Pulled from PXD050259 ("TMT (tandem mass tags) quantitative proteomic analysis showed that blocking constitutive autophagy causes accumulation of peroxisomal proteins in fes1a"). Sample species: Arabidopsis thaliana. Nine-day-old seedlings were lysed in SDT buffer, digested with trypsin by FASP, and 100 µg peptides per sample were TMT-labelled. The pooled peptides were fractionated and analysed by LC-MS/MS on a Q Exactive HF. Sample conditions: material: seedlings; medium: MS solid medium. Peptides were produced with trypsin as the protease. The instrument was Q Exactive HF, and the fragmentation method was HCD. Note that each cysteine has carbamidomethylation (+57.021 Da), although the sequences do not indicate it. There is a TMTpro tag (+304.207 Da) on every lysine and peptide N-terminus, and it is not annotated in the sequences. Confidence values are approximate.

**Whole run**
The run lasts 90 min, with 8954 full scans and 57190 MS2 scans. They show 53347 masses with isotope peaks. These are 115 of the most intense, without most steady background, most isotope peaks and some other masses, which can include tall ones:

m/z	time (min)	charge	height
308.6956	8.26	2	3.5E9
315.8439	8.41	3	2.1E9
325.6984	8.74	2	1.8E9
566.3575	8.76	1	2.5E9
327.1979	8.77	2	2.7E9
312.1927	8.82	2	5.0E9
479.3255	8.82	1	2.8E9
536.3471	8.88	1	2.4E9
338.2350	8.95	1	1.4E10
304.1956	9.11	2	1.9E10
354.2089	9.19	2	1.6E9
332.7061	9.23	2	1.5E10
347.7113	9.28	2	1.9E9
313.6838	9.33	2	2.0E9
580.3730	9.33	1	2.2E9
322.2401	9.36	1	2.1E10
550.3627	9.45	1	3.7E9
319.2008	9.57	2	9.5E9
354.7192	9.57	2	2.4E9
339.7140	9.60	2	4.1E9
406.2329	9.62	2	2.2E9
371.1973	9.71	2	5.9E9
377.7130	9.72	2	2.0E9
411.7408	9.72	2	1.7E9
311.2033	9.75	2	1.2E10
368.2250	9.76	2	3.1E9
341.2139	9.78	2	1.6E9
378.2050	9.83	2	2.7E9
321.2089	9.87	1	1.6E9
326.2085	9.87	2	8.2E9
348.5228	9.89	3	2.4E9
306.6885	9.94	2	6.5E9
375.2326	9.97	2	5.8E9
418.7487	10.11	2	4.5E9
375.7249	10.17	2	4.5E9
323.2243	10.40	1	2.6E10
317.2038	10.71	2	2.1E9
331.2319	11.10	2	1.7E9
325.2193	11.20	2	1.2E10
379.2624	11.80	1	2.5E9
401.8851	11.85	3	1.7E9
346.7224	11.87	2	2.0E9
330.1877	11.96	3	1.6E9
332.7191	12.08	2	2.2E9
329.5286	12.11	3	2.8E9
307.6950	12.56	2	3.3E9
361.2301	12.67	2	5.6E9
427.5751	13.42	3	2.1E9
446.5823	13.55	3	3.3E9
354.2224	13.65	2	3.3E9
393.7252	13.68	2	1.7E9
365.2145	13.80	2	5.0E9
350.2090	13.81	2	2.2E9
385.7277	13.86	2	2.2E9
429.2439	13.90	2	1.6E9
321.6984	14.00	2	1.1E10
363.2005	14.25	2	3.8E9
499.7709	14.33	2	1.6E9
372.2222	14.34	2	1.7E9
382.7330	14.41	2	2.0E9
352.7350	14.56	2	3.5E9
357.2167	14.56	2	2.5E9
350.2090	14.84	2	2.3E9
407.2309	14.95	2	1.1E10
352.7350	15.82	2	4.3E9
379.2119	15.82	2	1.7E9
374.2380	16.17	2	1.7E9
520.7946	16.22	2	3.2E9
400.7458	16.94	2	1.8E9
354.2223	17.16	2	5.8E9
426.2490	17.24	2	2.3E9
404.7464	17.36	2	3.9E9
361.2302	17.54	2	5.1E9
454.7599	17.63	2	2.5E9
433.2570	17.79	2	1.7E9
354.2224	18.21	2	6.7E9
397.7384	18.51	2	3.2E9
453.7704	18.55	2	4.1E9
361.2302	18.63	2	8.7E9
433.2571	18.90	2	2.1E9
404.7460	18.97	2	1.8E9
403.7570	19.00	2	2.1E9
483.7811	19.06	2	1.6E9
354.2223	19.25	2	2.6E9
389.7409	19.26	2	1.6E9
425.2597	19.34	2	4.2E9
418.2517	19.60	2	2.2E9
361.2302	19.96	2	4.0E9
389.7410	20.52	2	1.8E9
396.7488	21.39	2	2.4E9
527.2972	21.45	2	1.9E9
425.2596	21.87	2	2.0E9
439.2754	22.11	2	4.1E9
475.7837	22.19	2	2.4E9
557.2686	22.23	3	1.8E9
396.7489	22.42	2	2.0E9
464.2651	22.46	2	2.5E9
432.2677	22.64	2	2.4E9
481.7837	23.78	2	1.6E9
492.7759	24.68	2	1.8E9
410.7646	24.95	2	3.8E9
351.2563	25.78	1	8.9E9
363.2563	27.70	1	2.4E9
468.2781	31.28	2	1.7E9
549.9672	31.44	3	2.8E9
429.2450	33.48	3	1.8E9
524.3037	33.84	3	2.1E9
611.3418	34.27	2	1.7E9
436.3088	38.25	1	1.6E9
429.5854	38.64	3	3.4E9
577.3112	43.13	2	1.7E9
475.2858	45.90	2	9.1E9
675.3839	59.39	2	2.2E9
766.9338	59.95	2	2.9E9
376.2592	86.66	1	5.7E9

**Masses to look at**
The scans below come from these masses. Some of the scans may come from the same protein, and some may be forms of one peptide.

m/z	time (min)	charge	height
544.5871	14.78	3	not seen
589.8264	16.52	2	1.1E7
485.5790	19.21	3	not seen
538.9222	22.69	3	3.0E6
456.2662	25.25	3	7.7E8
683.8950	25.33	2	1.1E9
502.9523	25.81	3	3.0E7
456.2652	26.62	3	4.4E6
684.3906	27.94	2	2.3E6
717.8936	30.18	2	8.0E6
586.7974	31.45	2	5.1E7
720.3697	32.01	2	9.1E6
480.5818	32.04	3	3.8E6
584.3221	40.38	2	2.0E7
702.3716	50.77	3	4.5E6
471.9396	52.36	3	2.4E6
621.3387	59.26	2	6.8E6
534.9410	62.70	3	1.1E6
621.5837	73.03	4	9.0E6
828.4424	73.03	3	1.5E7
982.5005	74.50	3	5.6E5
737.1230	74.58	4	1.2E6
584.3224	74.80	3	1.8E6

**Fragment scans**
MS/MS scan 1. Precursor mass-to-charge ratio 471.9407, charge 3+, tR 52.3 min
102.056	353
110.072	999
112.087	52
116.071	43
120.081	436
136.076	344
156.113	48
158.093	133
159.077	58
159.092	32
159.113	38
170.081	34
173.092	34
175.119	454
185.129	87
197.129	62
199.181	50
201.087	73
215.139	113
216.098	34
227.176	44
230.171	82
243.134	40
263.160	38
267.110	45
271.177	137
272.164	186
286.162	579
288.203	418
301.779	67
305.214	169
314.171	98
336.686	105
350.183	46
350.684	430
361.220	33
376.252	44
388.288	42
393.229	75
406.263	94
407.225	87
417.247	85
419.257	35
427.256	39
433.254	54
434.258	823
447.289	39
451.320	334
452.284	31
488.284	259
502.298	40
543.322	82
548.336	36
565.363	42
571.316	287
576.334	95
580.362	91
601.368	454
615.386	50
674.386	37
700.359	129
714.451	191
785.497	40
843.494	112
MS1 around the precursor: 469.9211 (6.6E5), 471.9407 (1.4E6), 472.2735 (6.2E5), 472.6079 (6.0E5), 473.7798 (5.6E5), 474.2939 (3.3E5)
Assignments: 175.119 y1+, 288.203 y2+, 417.247 y3+, 488.284 y4+, 601.368 y5+, 714.451 y6+, 843.494 y7+, 434.258 b1+, 571.316 b2+, 286.162 b2++, 700.359 b3+, 350.684 b3++, 407.225 b4++, 158.093 y1-NH3+, 271.177 y2-NH3+, 406.263 a1+, 543.322 a2+, 173.092 internal AE-CO, 185.129 internal LA, 199.181 internal IL-CO, 201.087 internal AE, 215.139 internal EI-CO, 227.176 internal IL, 243.134 internal EI, 267.110 internal HE, 314.171 internal LAE, 427.256 internal EILA, 102.056 imm(E), 110.072 imm(H), 112.087 imm(R-NH3), 305.214 intact tag
ID: EHEILAEIR, 0.99
Protein: Kinesin-like protein KIN-14A (KIN14A, Q9LX99) (or a close relative)

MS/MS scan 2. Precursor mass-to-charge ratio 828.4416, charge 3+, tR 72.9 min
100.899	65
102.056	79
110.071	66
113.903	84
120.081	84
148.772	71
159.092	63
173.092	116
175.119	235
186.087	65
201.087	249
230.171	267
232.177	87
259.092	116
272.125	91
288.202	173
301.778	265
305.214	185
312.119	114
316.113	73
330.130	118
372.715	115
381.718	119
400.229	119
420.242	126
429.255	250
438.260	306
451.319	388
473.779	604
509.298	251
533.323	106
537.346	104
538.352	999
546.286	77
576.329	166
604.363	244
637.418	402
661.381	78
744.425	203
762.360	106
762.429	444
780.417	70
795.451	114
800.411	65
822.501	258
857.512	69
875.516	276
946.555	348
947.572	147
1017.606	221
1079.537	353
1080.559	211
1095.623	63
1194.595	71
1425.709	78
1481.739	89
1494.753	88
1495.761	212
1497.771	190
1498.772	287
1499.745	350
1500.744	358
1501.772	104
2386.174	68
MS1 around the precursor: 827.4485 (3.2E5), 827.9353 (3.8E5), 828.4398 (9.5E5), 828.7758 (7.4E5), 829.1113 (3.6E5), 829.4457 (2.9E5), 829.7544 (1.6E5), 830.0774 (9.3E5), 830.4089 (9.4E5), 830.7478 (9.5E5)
Assignments: 451.319 y1+, 538.352 y2+, 637.418 y3+, 822.501 y5+, 420.242 b1+, 533.323 b2+, 604.363 b3+, 661.381 b4+, 762.429 b5+, 875.516 b6+, 946.555 b7+, 744.425 b5-H2O+, 857.512 b6-H2O+, 272.125 internal AAE, 312.119 internal AEE-H2O, 316.113 internal AED, 330.130 internal AEE, 102.056 imm(E), 305.214 intact tag
ID: DIAGTLAAEEAEDAGQVSK, 0.99
Protein: Kinesin-like protein KIN-14A (KIN14A, Q9LX99)

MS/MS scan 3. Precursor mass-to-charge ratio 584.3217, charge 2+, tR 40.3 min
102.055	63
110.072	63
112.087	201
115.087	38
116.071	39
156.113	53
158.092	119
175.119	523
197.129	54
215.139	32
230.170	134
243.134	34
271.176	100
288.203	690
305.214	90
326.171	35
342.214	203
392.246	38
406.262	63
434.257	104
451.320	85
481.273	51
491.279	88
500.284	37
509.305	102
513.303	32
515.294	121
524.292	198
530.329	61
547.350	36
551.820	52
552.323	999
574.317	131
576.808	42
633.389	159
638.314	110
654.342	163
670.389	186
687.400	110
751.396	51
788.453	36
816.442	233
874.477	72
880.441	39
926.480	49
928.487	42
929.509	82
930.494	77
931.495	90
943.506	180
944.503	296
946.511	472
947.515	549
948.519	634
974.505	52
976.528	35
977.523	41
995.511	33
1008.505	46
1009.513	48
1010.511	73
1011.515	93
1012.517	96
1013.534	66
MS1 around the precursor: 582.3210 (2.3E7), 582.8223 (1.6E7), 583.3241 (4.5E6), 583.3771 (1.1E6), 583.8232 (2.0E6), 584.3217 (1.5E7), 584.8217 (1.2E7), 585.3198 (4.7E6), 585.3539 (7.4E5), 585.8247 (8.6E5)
Assignments: 175.119 y1+, 288.203 y2+, 530.329 y4+, 434.257 b1+, 491.279 b2+, 638.314 b3+, 751.396 b4+, 880.441 b5+, 158.092 y1-NH3+, 271.176 y2-NH3+, 513.303 y4-NH3+, 670.389 y6-CH4SO+, 574.317 b3-CH4SO+, 687.400 b4-CH4SO+, 816.442 b5-CH4SO+, 406.262 a1+, 552.323 precursor-CH4SO++, 102.055 imm(E), 112.087 imm(R-NH3), 305.214 intact tag
ID: EGM[+15.9949]IELR, 0.99
Protein: Expressed protein (At2g44640, O80503)

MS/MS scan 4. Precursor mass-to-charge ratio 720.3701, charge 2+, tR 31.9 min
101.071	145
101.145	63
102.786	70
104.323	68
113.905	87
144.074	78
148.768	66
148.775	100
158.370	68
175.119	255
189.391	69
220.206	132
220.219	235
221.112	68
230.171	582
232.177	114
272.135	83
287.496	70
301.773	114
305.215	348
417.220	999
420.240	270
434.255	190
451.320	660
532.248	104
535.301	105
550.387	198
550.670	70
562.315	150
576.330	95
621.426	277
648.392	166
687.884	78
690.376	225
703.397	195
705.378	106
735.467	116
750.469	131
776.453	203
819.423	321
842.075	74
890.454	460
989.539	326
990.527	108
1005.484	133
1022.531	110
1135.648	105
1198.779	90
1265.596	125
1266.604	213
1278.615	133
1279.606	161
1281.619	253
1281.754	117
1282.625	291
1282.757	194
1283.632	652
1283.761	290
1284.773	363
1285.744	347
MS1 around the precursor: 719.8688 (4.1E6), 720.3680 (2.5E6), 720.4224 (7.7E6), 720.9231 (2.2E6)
Assignments: 175.119 y1+, 417.220 y3+, 532.248 y4+, 1005.484 y8+, 434.255 b1+, 535.301 b2+, 648.392 b3+, 776.453 b4+, 1022.531 b6+, 272.135 y2-NH3+, 890.454 b5-NH3+, 101.071 imm(Q), 305.215 intact tag
ID: ETIQMDQNR with an M+1 precursor, 0.99
Protein: ER membrane protein complex subunit 1 (AT9943_LOCUS18901, A0A7G2FBW7)

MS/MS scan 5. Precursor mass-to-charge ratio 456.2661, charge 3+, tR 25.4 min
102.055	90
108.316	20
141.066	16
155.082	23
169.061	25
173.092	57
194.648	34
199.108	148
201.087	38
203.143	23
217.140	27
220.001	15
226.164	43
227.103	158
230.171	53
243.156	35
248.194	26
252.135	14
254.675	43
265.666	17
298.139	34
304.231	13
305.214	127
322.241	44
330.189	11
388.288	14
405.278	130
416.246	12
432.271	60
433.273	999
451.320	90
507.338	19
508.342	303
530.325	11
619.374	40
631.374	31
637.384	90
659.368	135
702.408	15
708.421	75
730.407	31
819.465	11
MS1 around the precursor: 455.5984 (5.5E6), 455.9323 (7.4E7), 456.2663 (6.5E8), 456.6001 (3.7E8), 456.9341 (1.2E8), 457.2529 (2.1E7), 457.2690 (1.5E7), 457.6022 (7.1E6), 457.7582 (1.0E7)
Assignments: 451.320 y1+, 226.164 y1++, 508.342 y2+, 254.675 y2++, 637.384 y3+, 708.421 y4+, 433.273 b1+, 530.325 b2+, 659.368 b3+, 730.407 b4+, 619.374 y3-H2O+, 405.278 a1+, 631.374 a3+, 702.408 a4+, 173.092 internal EA-CO, 199.108 internal PE-CO, 201.087 internal EA, 227.103 internal PE, 298.139 internal PEA, 102.055 imm(E), 305.214 intact tag
ID: QPEAEGK, 0.99
Protein: ATP synthase subunit c, chloroplastic (atpH, P56760)

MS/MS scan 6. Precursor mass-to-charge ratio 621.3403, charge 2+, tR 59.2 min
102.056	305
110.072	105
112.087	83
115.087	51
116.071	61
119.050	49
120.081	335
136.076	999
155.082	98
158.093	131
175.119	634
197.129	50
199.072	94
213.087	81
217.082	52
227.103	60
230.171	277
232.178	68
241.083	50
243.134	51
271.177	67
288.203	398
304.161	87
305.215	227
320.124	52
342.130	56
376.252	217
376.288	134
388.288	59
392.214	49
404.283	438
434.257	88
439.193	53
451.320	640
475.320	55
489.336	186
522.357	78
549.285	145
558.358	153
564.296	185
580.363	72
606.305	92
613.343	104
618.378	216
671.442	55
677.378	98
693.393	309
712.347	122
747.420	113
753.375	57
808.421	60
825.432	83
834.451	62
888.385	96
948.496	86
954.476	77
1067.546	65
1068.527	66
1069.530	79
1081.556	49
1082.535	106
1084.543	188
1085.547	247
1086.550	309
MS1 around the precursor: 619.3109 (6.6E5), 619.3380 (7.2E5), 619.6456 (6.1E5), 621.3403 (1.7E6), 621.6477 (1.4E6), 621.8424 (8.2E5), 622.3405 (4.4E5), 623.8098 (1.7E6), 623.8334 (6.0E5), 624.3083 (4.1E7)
Assignments: 175.119 y1+, 288.203 y2+, 693.393 y5+, 808.421 y6+, 434.257 b1+, 549.285 b2+, 712.347 b3+, 825.432 b4+, 954.476 b5+, 158.093 y1-NH3+, 271.177 y2-NH3+, 102.056 imm(E), 112.087 imm(R-NH3), 136.076 imm(Y), 305.215 intact tag
ID: EDYLELR, 0.98
Protein: Kinesin-like protein KIN-14A (KIN14A, Q9LX99)

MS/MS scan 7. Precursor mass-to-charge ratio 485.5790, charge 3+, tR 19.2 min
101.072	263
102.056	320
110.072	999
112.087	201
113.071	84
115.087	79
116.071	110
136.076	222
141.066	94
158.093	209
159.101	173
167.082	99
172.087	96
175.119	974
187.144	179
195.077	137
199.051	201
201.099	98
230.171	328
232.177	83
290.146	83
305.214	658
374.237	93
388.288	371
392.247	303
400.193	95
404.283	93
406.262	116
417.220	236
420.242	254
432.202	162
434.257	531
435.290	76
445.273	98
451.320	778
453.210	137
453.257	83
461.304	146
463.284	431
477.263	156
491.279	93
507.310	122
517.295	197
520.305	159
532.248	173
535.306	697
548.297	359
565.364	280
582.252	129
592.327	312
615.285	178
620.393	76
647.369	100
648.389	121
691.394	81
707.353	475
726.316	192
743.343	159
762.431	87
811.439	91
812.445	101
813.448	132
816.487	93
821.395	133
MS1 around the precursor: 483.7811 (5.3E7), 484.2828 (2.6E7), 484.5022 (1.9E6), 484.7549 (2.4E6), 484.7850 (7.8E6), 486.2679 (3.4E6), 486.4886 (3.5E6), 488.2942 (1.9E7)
Assignments: 175.119 y1+, 417.220 y3+, 532.248 y4+, 434.257 b1+, 535.306 b2+, 648.389 b3+, 158.093 y1-NH3+, 400.193 y3-NH3+, 615.285 y5-CH4SO+, 743.343 y6-CH4SO+, 517.295 b2-H2O+, 406.262 a1+, 507.310 a2+, 620.393 a3+, 101.072 imm(Q), 102.056 imm(E), 112.087 imm(R-NH3), 305.214 intact tag
ID: ETIQM[+15.9949]DQNR, 0.99
Protein: ER membrane protein complex subunit 1 (AT9943_LOCUS18901, A0A7G2FBW7)

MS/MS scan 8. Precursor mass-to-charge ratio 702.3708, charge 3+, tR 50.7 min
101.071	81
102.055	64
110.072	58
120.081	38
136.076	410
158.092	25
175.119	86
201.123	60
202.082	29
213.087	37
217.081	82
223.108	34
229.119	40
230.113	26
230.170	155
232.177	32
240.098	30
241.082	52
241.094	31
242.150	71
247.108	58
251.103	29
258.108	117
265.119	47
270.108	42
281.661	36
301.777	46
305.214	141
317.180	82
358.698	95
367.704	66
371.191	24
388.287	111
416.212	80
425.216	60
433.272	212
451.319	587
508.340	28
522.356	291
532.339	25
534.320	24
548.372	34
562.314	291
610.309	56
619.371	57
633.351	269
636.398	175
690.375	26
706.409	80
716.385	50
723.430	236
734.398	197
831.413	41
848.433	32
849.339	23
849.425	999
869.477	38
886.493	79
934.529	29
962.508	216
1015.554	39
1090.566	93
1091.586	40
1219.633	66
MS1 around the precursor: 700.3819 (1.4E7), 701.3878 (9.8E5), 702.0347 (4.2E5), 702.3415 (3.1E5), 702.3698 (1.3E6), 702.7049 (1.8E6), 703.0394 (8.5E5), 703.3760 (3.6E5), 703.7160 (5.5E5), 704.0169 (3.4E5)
Assignments: 451.319 y1+, 522.356 y2+, 636.398 y3+, 723.430 y4+, 886.493 y5+, 433.272 b1+, 562.314 b2+, 633.351 b3+, 734.398 b4+, 849.425 b5+, 962.508 b6+, 1090.566 b7+, 619.371 y3-NH3+, 706.409 y4-NH3+, 716.385 b4-H2O+, 831.413 b5-H2O+, 534.320 a2+, 201.123 internal DL-CO, 202.082 internal SN, 217.081 internal TD, 223.108 internal YS-CO, 229.119 internal DL, 230.113 internal QE-CO, 240.098 internal QE-H2O, 242.150 internal LQ, 251.103 internal YS, 258.108 internal QE, 371.191 internal LQE, 101.071 imm(Q), 102.055 imm(E), 136.076 imm(Y), 305.214 intact tag
ID: QEATDLQEYSNAK, 0.99
Protein: Kinesin-like protein KIN-14A (KIN14A, Q9LX99) (or a close relative)

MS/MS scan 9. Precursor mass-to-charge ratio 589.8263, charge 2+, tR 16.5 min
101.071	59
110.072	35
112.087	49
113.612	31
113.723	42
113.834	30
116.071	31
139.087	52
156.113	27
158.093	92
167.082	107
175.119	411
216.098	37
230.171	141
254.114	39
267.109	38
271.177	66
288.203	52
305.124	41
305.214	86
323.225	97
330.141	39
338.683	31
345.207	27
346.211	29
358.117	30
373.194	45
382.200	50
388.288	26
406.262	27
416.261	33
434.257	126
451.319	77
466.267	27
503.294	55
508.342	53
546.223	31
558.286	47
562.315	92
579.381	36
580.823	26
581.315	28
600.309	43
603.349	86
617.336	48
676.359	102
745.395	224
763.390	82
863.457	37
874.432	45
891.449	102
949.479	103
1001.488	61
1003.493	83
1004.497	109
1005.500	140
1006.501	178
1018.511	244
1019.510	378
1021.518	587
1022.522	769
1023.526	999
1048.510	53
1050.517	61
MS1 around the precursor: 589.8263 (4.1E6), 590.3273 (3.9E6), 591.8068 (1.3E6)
Assignments: 175.119 y1+, 288.203 y2+, 416.261 y3+, 503.294 y4+, 617.336 y5+, 745.395 y6+, 434.257 b1+, 562.315 b2+, 676.359 b3+, 763.390 b4+, 891.449 b5+, 158.093 y1-NH3+, 271.177 y2-NH3+, 600.309 y5-NH3+, 406.262 a1+, 863.457 a5+, 580.823 precursor-H2O++, 581.315 precursor-NH3++, 330.141 internal QNS, 101.071 imm(Q), 112.087 imm(R-NH3), 305.214 intact tag
ID: EQNSQLR, 0.99
Protein: Kinesin-like protein KIN-14A (KIN14A, Q9LX99)

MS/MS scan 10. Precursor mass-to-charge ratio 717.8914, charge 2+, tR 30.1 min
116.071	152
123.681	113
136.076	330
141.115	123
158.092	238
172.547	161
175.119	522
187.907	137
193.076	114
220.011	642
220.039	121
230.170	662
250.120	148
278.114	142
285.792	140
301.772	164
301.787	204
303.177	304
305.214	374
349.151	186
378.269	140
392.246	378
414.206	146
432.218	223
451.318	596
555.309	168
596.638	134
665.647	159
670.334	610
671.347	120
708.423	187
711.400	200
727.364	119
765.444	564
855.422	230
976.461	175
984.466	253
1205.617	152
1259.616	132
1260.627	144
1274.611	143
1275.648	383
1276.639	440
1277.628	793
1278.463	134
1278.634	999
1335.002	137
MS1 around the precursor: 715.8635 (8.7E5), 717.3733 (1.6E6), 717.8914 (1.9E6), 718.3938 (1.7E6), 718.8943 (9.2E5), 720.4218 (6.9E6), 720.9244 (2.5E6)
Assignments: 451.318 y1+, 708.423 y4+, 765.444 y5+, 392.246 b1+, 555.309 b2+, 670.334 b3+, 727.364 b4+, 855.422 b6+, 984.466 b7+, 432.218 y6-NH3++, 136.076 imm(Y), 305.214 intact tag
ID: SYDGGAEK, 0.99
Protein: Heterodimeric geranylgeranyl pyrophosphate synthase small subunit, chloroplastic (GGR, Q39108)

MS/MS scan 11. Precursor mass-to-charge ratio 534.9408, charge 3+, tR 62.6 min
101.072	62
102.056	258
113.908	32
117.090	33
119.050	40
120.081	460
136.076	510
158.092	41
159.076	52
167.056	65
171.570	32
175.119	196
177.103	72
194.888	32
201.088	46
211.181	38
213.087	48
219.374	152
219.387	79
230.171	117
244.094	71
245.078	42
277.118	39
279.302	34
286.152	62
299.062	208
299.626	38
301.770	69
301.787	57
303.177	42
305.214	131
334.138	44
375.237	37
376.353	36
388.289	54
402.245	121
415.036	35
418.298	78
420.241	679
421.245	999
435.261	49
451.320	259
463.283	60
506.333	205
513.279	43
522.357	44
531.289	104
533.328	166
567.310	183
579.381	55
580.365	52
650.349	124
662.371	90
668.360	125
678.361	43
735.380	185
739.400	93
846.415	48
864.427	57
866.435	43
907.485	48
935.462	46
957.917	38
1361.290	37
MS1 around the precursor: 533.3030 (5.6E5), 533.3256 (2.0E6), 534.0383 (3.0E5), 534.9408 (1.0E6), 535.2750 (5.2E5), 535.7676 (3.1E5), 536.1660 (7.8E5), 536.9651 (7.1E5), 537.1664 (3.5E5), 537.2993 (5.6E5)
Assignments: 175.119 y1+, 303.177 y2+, 402.245 y3+, 531.289 y4+, 678.361 y5+, 735.380 y6+, 864.427 y7+, 935.462 y8+, 420.241 b1+, 567.310 b2+, 668.360 b3+, 739.400 b4+, 158.092 y1-NH3+, 286.152 y2-NH3+, 513.279 y4-H2O+, 846.415 y7-H2O+, 650.349 b3-H2O+, 334.138 internal EGF, 101.072 imm(Q), 102.056 imm(E), 120.081 imm(F), 305.214 intact tag
ID: DFTAEGFEVQR, 0.99
Protein: ER membrane protein complex subunit 1 (AT9943_LOCUS18901, A0A7G2FBW7)

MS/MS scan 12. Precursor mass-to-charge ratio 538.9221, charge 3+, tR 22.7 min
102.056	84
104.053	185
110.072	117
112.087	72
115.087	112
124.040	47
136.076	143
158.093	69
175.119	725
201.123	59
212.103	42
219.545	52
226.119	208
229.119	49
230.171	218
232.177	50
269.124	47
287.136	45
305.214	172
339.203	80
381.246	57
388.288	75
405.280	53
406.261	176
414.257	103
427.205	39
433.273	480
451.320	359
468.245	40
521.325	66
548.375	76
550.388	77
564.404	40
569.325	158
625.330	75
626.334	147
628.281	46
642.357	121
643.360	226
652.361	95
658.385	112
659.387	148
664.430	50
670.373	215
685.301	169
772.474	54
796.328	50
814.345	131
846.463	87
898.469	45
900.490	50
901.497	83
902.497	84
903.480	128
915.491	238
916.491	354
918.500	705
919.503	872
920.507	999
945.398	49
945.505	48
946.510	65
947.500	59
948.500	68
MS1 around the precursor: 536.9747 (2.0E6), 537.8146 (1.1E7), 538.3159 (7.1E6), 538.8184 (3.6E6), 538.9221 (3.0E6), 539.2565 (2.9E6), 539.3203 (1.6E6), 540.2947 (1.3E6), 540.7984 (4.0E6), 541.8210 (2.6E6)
Assignments: 175.119 y1+, 427.205 y3+, 628.281 y5+, 685.301 y6+, 814.345 y7+, 406.261 b1+, 569.325 b2+, 670.373 b3+, 158.093 y1-NH3+, 796.328 y7-H2O+, 652.361 b3-H2O+, 102.056 imm(E), 104.053 imm(M), 110.072 imm(H), 112.087 imm(R-NH3), 136.076 imm(Y), 305.214 intact tag
ID: TYTMEGSNHDR, 0.99
Protein: Kinesin-like protein KIN-14A (KIN14A, Q9LX99)

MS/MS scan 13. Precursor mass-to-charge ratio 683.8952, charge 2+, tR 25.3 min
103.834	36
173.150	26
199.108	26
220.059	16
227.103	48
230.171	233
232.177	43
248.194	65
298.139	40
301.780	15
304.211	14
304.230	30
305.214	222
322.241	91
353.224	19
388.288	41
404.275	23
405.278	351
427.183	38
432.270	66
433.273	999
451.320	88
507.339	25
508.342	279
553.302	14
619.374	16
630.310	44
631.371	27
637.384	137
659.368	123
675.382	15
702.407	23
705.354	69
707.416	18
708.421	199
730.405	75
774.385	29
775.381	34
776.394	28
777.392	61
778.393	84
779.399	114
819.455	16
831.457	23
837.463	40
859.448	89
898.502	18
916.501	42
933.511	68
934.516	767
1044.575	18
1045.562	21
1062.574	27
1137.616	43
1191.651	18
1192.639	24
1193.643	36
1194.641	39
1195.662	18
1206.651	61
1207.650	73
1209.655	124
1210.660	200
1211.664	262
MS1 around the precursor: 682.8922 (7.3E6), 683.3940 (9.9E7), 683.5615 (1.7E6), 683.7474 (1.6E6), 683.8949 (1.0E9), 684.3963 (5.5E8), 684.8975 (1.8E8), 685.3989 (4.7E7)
The same neutral mass as scan 5, at another charge and at about the same time. Shared peaks include scan 5's b1+, b3+, b4+, y1+, y2+, y3+ and y4+.
Assignments: 451.320 y1+, 508.342 y2+, 637.384 y3+, 708.421 y4+, 837.463 y5+, 934.516 y6+, 433.273 b1+, 659.368 b3+, 730.405 b4+, 859.448 b5+, 619.374 y3-H2O+, 819.455 y5-H2O+, 916.501 y6-H2O+, 405.278 a1+, 631.371 a3+, 702.407 a4+, 831.457 a5+, 675.382 precursor-NH3++, 199.108 internal PE-CO, 227.103 internal PE, 298.139 internal PEA, 427.183 internal PEAE, 305.214 intact tag
ID: QPEAEGK, 0.99
Protein: ATP synthase subunit c, chloroplastic (atpH, P56760)

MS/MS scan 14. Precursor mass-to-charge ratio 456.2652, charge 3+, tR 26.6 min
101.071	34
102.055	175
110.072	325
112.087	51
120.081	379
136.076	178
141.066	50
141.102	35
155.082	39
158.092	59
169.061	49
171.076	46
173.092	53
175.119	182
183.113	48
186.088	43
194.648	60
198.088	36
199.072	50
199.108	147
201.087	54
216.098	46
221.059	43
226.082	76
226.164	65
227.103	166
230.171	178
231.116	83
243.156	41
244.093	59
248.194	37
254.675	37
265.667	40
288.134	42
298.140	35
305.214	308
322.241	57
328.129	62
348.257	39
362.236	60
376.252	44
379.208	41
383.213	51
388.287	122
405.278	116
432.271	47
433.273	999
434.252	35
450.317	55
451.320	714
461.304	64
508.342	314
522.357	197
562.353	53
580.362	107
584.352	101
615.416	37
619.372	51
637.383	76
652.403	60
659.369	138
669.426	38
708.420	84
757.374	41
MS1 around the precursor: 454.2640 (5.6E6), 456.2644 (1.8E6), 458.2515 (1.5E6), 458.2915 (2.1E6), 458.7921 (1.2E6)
The same neutral mass as scan 13, in a different charge state. Shared peaks include scan 13's b1+, b3+, y1+, y2+, y3+ and y4+.
Assignments: 451.320 y1+, 226.164 y1++, 508.342 y2+, 254.675 y2++, 637.383 y3+, 708.420 y4+, 433.273 b1+, 659.369 b3+, 619.372 y3-H2O+, 405.278 a1+, 298.140 internal PEA, 101.071 imm(Q), 102.055 imm(E), 305.214 intact tag
ID: QPEAEGK, 0.98
Protein: ATP synthase subunit c, chloroplastic (atpH, P56760)

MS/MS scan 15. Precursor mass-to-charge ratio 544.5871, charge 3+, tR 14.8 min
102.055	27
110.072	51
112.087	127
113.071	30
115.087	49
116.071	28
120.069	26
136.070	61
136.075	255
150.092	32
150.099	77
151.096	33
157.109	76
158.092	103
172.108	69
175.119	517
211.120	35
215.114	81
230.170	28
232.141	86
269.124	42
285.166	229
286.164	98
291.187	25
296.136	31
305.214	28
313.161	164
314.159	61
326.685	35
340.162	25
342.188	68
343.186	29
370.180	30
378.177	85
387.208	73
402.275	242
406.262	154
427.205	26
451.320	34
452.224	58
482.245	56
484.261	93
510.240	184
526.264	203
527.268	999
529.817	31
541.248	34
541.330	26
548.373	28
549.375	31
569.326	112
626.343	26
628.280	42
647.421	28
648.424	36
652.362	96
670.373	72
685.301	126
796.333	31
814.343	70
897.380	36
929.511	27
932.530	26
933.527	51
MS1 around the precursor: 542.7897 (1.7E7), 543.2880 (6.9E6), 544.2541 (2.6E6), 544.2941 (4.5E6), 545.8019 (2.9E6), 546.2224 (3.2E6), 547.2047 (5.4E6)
Assignments: 175.119 y1+, 427.205 y3+, 541.248 y4+, 628.280 y5+, 685.301 y6+, 814.343 y7+, 406.262 b1+, 569.326 b2+, 670.373 b3+, 157.109 y1-H2O+, 158.092 y1-NH3+, 796.333 y7-H2O+, 897.380 y8-CH4SO+, 652.362 b3-H2O+, 541.330 a2+, 102.055 imm(E), 110.072 imm(H), 112.087 imm(R-NH3), 136.075 imm(Y), 305.214 intact tag
ID: TYTM[+15.9949]EGSNHDR with an M+1 precursor, 0.99
Protein: Kinesin-like protein KIN-14A (KIN14A, Q9LX99)

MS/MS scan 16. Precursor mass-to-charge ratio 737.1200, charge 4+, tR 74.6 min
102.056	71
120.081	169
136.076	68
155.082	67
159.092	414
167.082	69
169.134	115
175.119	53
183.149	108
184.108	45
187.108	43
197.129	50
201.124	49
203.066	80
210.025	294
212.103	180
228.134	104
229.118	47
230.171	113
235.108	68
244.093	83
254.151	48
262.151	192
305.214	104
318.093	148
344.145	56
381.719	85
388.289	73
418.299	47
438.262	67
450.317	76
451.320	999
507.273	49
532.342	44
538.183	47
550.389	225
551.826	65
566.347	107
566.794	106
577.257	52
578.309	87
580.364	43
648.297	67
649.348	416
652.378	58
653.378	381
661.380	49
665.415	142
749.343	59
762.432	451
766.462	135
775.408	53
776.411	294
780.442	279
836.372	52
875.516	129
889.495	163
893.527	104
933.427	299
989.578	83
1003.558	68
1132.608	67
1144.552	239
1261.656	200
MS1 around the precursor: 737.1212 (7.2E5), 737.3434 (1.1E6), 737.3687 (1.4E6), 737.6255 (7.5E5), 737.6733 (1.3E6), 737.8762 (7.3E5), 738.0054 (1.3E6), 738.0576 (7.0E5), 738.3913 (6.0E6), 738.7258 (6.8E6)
Assignments: 175.119 y1+, 262.151 y2+, 577.257 y5+, 648.297 y6+, 749.343 y7+, 836.372 y8+, 933.427 y9+, 507.273 b2+, 578.309 b3+, 649.348 b4+, 762.432 b5+, 875.516 b6+, 102.056 imm(E), 305.214 intact tag
ID: SDAALLNLEEGSSPIPNPSTAAEDSR, 0.99
Protein: Kinesin-like protein KIN-14A (KIN14A, Q9LX99)

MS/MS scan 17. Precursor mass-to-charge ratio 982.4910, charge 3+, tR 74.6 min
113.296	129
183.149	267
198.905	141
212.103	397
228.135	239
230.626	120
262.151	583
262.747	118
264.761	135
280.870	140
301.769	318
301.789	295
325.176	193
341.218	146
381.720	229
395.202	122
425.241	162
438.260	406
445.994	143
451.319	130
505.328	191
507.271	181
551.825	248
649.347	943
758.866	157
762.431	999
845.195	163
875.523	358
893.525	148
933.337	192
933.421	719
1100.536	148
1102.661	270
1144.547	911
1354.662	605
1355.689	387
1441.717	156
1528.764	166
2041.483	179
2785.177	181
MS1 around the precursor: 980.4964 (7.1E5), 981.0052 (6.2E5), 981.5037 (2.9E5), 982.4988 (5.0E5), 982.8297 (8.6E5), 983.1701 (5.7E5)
The same neutral mass as scan 16, in a different charge state and at about the same time. The peaks in common include that scan's b2+, b4+, b5+, b6+, y2+ and y9+.
Assignments: 262.151 y2+, 933.421 y9+, 1354.662 y13+, 1441.717 y14+, 507.271 b2+, 649.347 b4+, 762.431 b5+, 875.523 b6+, 1102.661 b8+, 212.103 internal PN, 228.135 internal LN, 341.218 internal LLN
ID: SDAALLNLEEGSSPIPNPSTAAEDSR, 0.90
Protein: Kinesin-like protein KIN-14A (KIN14A, Q9LX99)

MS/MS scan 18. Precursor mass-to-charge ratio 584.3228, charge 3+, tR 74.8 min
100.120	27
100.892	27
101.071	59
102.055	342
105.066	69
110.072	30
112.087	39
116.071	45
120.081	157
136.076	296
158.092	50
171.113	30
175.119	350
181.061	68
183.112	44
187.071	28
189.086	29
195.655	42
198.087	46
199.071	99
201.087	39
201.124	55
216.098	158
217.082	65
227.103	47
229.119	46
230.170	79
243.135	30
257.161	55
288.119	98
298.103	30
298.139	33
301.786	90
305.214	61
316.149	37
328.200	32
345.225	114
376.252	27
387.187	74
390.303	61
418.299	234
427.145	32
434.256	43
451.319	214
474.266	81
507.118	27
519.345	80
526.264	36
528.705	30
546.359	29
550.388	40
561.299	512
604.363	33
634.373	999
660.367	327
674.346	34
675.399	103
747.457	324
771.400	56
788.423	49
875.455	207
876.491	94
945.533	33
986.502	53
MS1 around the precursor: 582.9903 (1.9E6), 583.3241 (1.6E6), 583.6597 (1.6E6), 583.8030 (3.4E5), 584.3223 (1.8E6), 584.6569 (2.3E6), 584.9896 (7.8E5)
Assignments: 175.119 y1+, 345.225 y3+, 474.266 y4+, 561.299 y5+, 660.367 y6+, 788.423 y7+, 875.455 y8+, 418.299 b1+, 519.345 b2+, 634.373 b3+, 747.457 b4+, 158.092 y1-NH3+, 257.161 y2-NH3+, 328.200 y3-NH3+, 771.400 y7-NH3+, 390.303 a1+, 171.113 internal AV, 189.086 internal TD-CO, 198.087 internal SQ-H2O, 199.071 internal TD-H2O, 201.087 internal EA, 201.124 internal DL-CO, 216.098 internal SQ, 217.082 internal TD, 229.119 internal DL, 243.135 internal LE, 288.119 internal SEA, 298.139 internal VSE-H2O, 316.149 internal VSE, 387.187 internal VSEA, 101.071 imm(Q), 102.055 imm(E), 112.087 imm(R-NH3), 305.214 intact tag
ID: ITDLESQVSEAVR, 0.99
Protein: Kinesin-like protein KIN-14A (KIN14A, Q9LX99)

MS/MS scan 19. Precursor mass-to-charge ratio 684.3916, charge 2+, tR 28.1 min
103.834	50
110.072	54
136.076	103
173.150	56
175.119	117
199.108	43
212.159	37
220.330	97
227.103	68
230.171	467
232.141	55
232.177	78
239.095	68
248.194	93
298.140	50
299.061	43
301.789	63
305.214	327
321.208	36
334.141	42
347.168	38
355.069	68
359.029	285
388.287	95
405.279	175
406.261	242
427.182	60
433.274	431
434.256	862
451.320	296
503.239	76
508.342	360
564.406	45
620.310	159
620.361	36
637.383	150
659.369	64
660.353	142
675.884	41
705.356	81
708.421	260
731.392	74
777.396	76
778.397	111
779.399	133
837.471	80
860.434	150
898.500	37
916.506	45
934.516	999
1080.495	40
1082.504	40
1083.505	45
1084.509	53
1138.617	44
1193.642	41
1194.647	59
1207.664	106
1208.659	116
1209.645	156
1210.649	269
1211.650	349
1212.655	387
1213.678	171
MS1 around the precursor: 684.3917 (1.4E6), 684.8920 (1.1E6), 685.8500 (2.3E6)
Relative to scan 5, the neutral mass is about 0.99 Da heavier. The peaks in common include that scan's y1+, y2+, y3+ and y4+. Moved by the same mass: scan 5's b1+ to 434.256, b3+ to 660.353, b4+ to 731.392.
Assignments: 451.320 y1+, 508.342 y2+, 637.383 y3+, 708.421 y4+, 837.471 y5+, 934.516 y6+, 434.256 b1+, 660.353 b3+, 731.392 b4+, 860.434 b5+, 620.361 y3-NH3+, 916.506 y6-H2O+, 406.261 a1+, 298.140 internal PEA, 427.182 internal PEAE, 305.214 intact tag
ID: Q[+0.9840]PEAEGK, 0.90
Protein: ATP synthase subunit c, chloroplastic (atpH, P56760)

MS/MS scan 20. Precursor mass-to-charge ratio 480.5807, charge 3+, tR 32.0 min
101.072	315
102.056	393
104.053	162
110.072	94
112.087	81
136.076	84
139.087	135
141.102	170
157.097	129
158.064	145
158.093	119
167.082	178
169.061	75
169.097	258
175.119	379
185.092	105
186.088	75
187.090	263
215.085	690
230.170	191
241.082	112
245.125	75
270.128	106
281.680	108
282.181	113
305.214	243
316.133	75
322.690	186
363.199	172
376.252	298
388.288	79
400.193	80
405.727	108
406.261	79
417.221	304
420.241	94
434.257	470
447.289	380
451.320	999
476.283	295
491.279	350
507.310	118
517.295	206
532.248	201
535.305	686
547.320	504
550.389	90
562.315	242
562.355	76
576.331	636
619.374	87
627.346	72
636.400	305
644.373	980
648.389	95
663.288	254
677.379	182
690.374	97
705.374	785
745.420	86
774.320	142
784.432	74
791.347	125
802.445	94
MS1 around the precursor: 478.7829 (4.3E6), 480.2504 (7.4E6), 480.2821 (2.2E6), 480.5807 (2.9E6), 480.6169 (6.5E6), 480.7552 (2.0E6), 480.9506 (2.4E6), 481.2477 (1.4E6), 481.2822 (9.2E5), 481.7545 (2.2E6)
Assignments: 175.119 y1+, 417.221 y3+, 532.248 y4+, 663.288 y5+, 791.347 y6+, 434.257 b1+, 535.305 b2+, 648.389 b3+, 158.093 y1-NH3+, 400.193 y3-NH3+, 774.320 y6-NH3+, 517.295 b2-H2O+, 406.261 a1+, 507.310 a2+, 101.072 imm(Q), 102.056 imm(E), 104.053 imm(M), 112.087 imm(R-NH3), 305.214 intact tag
ID: ETIQMDQNR with an M+1 precursor, 0.99
Protein: ER membrane protein complex subunit 1 (AT9943_LOCUS18901, A0A7G2FBW7)

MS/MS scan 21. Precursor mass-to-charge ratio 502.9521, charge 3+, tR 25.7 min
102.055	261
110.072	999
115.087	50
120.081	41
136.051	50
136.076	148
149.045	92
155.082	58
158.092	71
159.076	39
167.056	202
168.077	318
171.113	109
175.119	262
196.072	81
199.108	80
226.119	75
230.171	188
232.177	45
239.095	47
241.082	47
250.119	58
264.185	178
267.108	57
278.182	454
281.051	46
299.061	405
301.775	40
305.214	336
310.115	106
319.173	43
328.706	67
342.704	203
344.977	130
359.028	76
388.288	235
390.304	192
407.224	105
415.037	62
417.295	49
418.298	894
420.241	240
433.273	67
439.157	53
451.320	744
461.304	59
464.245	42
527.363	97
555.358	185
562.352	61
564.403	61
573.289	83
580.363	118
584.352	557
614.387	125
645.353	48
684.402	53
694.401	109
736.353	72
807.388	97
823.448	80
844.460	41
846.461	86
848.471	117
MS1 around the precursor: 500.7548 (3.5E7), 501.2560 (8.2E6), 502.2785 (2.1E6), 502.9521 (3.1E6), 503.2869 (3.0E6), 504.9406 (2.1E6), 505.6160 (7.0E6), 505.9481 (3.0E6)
Assignments: 451.320 y1+, 580.363 y2+, 694.401 y3+, 823.448 y4+, 418.298 b1+, 555.358 b2+, 278.182 b2++, 684.402 b3+, 342.704 b3++, 407.224 b4++, 464.245 b5++, 562.352 y2-H2O+, 390.304 a1+, 527.363 a2+, 267.108 internal HE, 102.055 imm(E), 110.072 imm(H), 305.214 intact tag
ID: LHEENEK, 0.99
Protein: Kinesin-like protein KIN-14A (KIN14A, Q9LX99) (or a close relative)

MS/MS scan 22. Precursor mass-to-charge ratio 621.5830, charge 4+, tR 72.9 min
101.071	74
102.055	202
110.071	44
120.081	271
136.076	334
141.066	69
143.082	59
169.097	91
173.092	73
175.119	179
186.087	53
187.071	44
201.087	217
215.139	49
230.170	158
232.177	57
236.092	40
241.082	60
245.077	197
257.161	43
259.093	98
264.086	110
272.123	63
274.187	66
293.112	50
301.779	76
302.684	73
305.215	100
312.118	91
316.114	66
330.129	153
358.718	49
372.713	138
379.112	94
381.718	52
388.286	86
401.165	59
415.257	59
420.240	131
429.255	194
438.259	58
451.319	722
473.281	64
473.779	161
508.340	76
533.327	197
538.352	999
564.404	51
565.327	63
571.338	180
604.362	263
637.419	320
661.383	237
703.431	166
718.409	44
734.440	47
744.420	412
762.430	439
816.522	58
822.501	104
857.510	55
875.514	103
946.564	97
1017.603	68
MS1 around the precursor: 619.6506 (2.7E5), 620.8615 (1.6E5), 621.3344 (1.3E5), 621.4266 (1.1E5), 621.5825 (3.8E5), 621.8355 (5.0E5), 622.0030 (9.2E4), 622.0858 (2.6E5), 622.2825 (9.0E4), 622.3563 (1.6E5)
Same neutral mass as scan 2, at another charge and at about the same time. Shared peaks include that scan's b3+, b4+, b5+, b6+, y1+, y2+, y3+ and y5+.
Assignments: 451.319 y1+, 538.352 y2+, 637.419 y3+, 822.501 y5+, 420.240 b1+, 533.327 b2+, 604.362 b3+, 661.383 b4+, 762.430 b5+, 875.514 b6+, 744.420 b5-H2O+, 857.510 b6-H2O+, 734.440 a5+, 143.082 internal AA, 173.092 internal AE-CO, 186.087 internal GQ, 187.071 internal DA, 201.087 internal AE, 215.139 internal TL, 241.082 internal EE-H2O, 245.077 internal ED, 259.093 internal EE, 272.123 internal AAE, 312.118 internal AEE-H2O, 316.114 internal AED, 330.129 internal AEE, 401.165 internal AAEE, 101.071 imm(Q), 102.055 imm(E), 305.215 intact tag
ID: DIAGTLAAEEAEDAGQVSK, 0.99
Protein: Kinesin-like protein KIN-14A (KIN14A, Q9LX99)

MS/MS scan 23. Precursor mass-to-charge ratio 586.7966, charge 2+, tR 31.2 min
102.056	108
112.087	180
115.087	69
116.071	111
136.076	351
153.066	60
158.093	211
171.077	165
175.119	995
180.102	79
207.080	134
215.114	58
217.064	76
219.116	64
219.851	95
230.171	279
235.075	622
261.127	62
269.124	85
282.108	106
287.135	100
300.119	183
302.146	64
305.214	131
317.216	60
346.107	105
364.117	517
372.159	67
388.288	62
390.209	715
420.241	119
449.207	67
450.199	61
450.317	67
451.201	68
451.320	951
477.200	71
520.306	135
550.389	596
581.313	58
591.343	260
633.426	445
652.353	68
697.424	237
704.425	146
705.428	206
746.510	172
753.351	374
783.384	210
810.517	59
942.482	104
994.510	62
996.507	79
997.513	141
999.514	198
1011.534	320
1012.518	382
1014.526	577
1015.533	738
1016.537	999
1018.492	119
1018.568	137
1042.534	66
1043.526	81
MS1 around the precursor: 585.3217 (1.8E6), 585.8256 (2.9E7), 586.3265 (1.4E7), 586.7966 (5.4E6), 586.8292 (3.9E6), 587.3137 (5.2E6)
Assignments: 175.119 y1+, 390.209 y4+, 753.351 y7+, 420.241 b1+, 783.384 b4+, 158.093 y1-NH3+, 215.114 y2-NH3+, 302.146 y3-NH3+, 112.087 imm(R-NH3), 305.214 intact tag
ID: DFTDASGR, 0.90
Protein: Imidazole glycerol phosphate synthase hisHF, chloroplastic (HISN4, Q9SZ30)

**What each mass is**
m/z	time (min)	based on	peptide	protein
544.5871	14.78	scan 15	TYTM[+15.9949]EGSNHDR with an M+1 precursor	KIN14A
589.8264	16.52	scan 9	EQNSQLR	KIN14A
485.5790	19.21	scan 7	ETIQM[+15.9949]DQNR	ER membrane protein complex subunit 1 (A0A7G2FBW7)
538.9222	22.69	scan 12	TYTMEGSNHDR	KIN14A
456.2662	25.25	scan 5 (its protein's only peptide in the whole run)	QPEAEGK	atpH (rests on one peptide)
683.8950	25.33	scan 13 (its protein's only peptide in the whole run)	QPEAEGK	atpH (rests on one peptide)
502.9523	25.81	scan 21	LHEENEK	KIN14A (or a close relative)
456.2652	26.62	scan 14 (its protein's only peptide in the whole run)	QPEAEGK	atpH (rests on one peptide)
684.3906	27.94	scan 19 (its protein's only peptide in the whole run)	Q[+0.9840]PEAEGK	atpH (rests on one peptide)
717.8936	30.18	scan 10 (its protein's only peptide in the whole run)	SYDGGAEK	GGR (rests on one peptide)
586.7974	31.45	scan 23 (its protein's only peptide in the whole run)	DFTDASGR	HISN4 (rests on one peptide)
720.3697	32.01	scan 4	ETIQMDQNR with an M+1 precursor	ER membrane protein complex subunit 1 (A0A7G2FBW7)
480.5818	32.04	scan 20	ETIQMDQNR with an M+1 precursor	ER membrane protein complex subunit 1 (A0A7G2FBW7)
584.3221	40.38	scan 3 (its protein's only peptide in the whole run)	EGM[+15.9949]IELR	Expressed protein (O80503) (rests on one peptide)
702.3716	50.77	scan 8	QEATDLQEYSNAK	KIN14A (or a close relative)
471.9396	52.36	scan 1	EHEILAEIR	KIN14A (or a close relative)
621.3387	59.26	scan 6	EDYLELR	KIN14A
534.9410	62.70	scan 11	DFTAEGFEVQR	ER membrane protein complex subunit 1 (A0A7G2FBW7)
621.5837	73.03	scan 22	DIAGTLAAEEAEDAGQVSK	KIN14A
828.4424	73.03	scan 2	DIAGTLAAEEAEDAGQVSK	KIN14A
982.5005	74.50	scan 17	SDAALLNLEEGSSPIPNPSTAAEDSR	KIN14A
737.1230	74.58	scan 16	SDAALLNLEEGSSPIPNPSTAAEDSR	KIN14A
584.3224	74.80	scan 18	ITDLESQVSEAVR	KIN14A

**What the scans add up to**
- Scans 1, 2, 6, 8, 9, 12, 15, 16, 17, 18, 21 and 22: 9 peptides of Kinesin-like protein KIN-14A (KIN14A, Q9LX99). These scans cover residues 74-93, 230-240, 545-551, 582-594, 644-650, 766-774, 999-1017 and 1038-1063 of its 1273 residues. 3 of the peptides could also come from a close relative.
- Scans 4, 7, 11 and 20: 2 peptides of ER membrane protein complex subunit 1 (AT9943_LOCUS18901, A0A7G2FBW7). These scans cover residues 721-731 and 907-915 of its 1533 residues.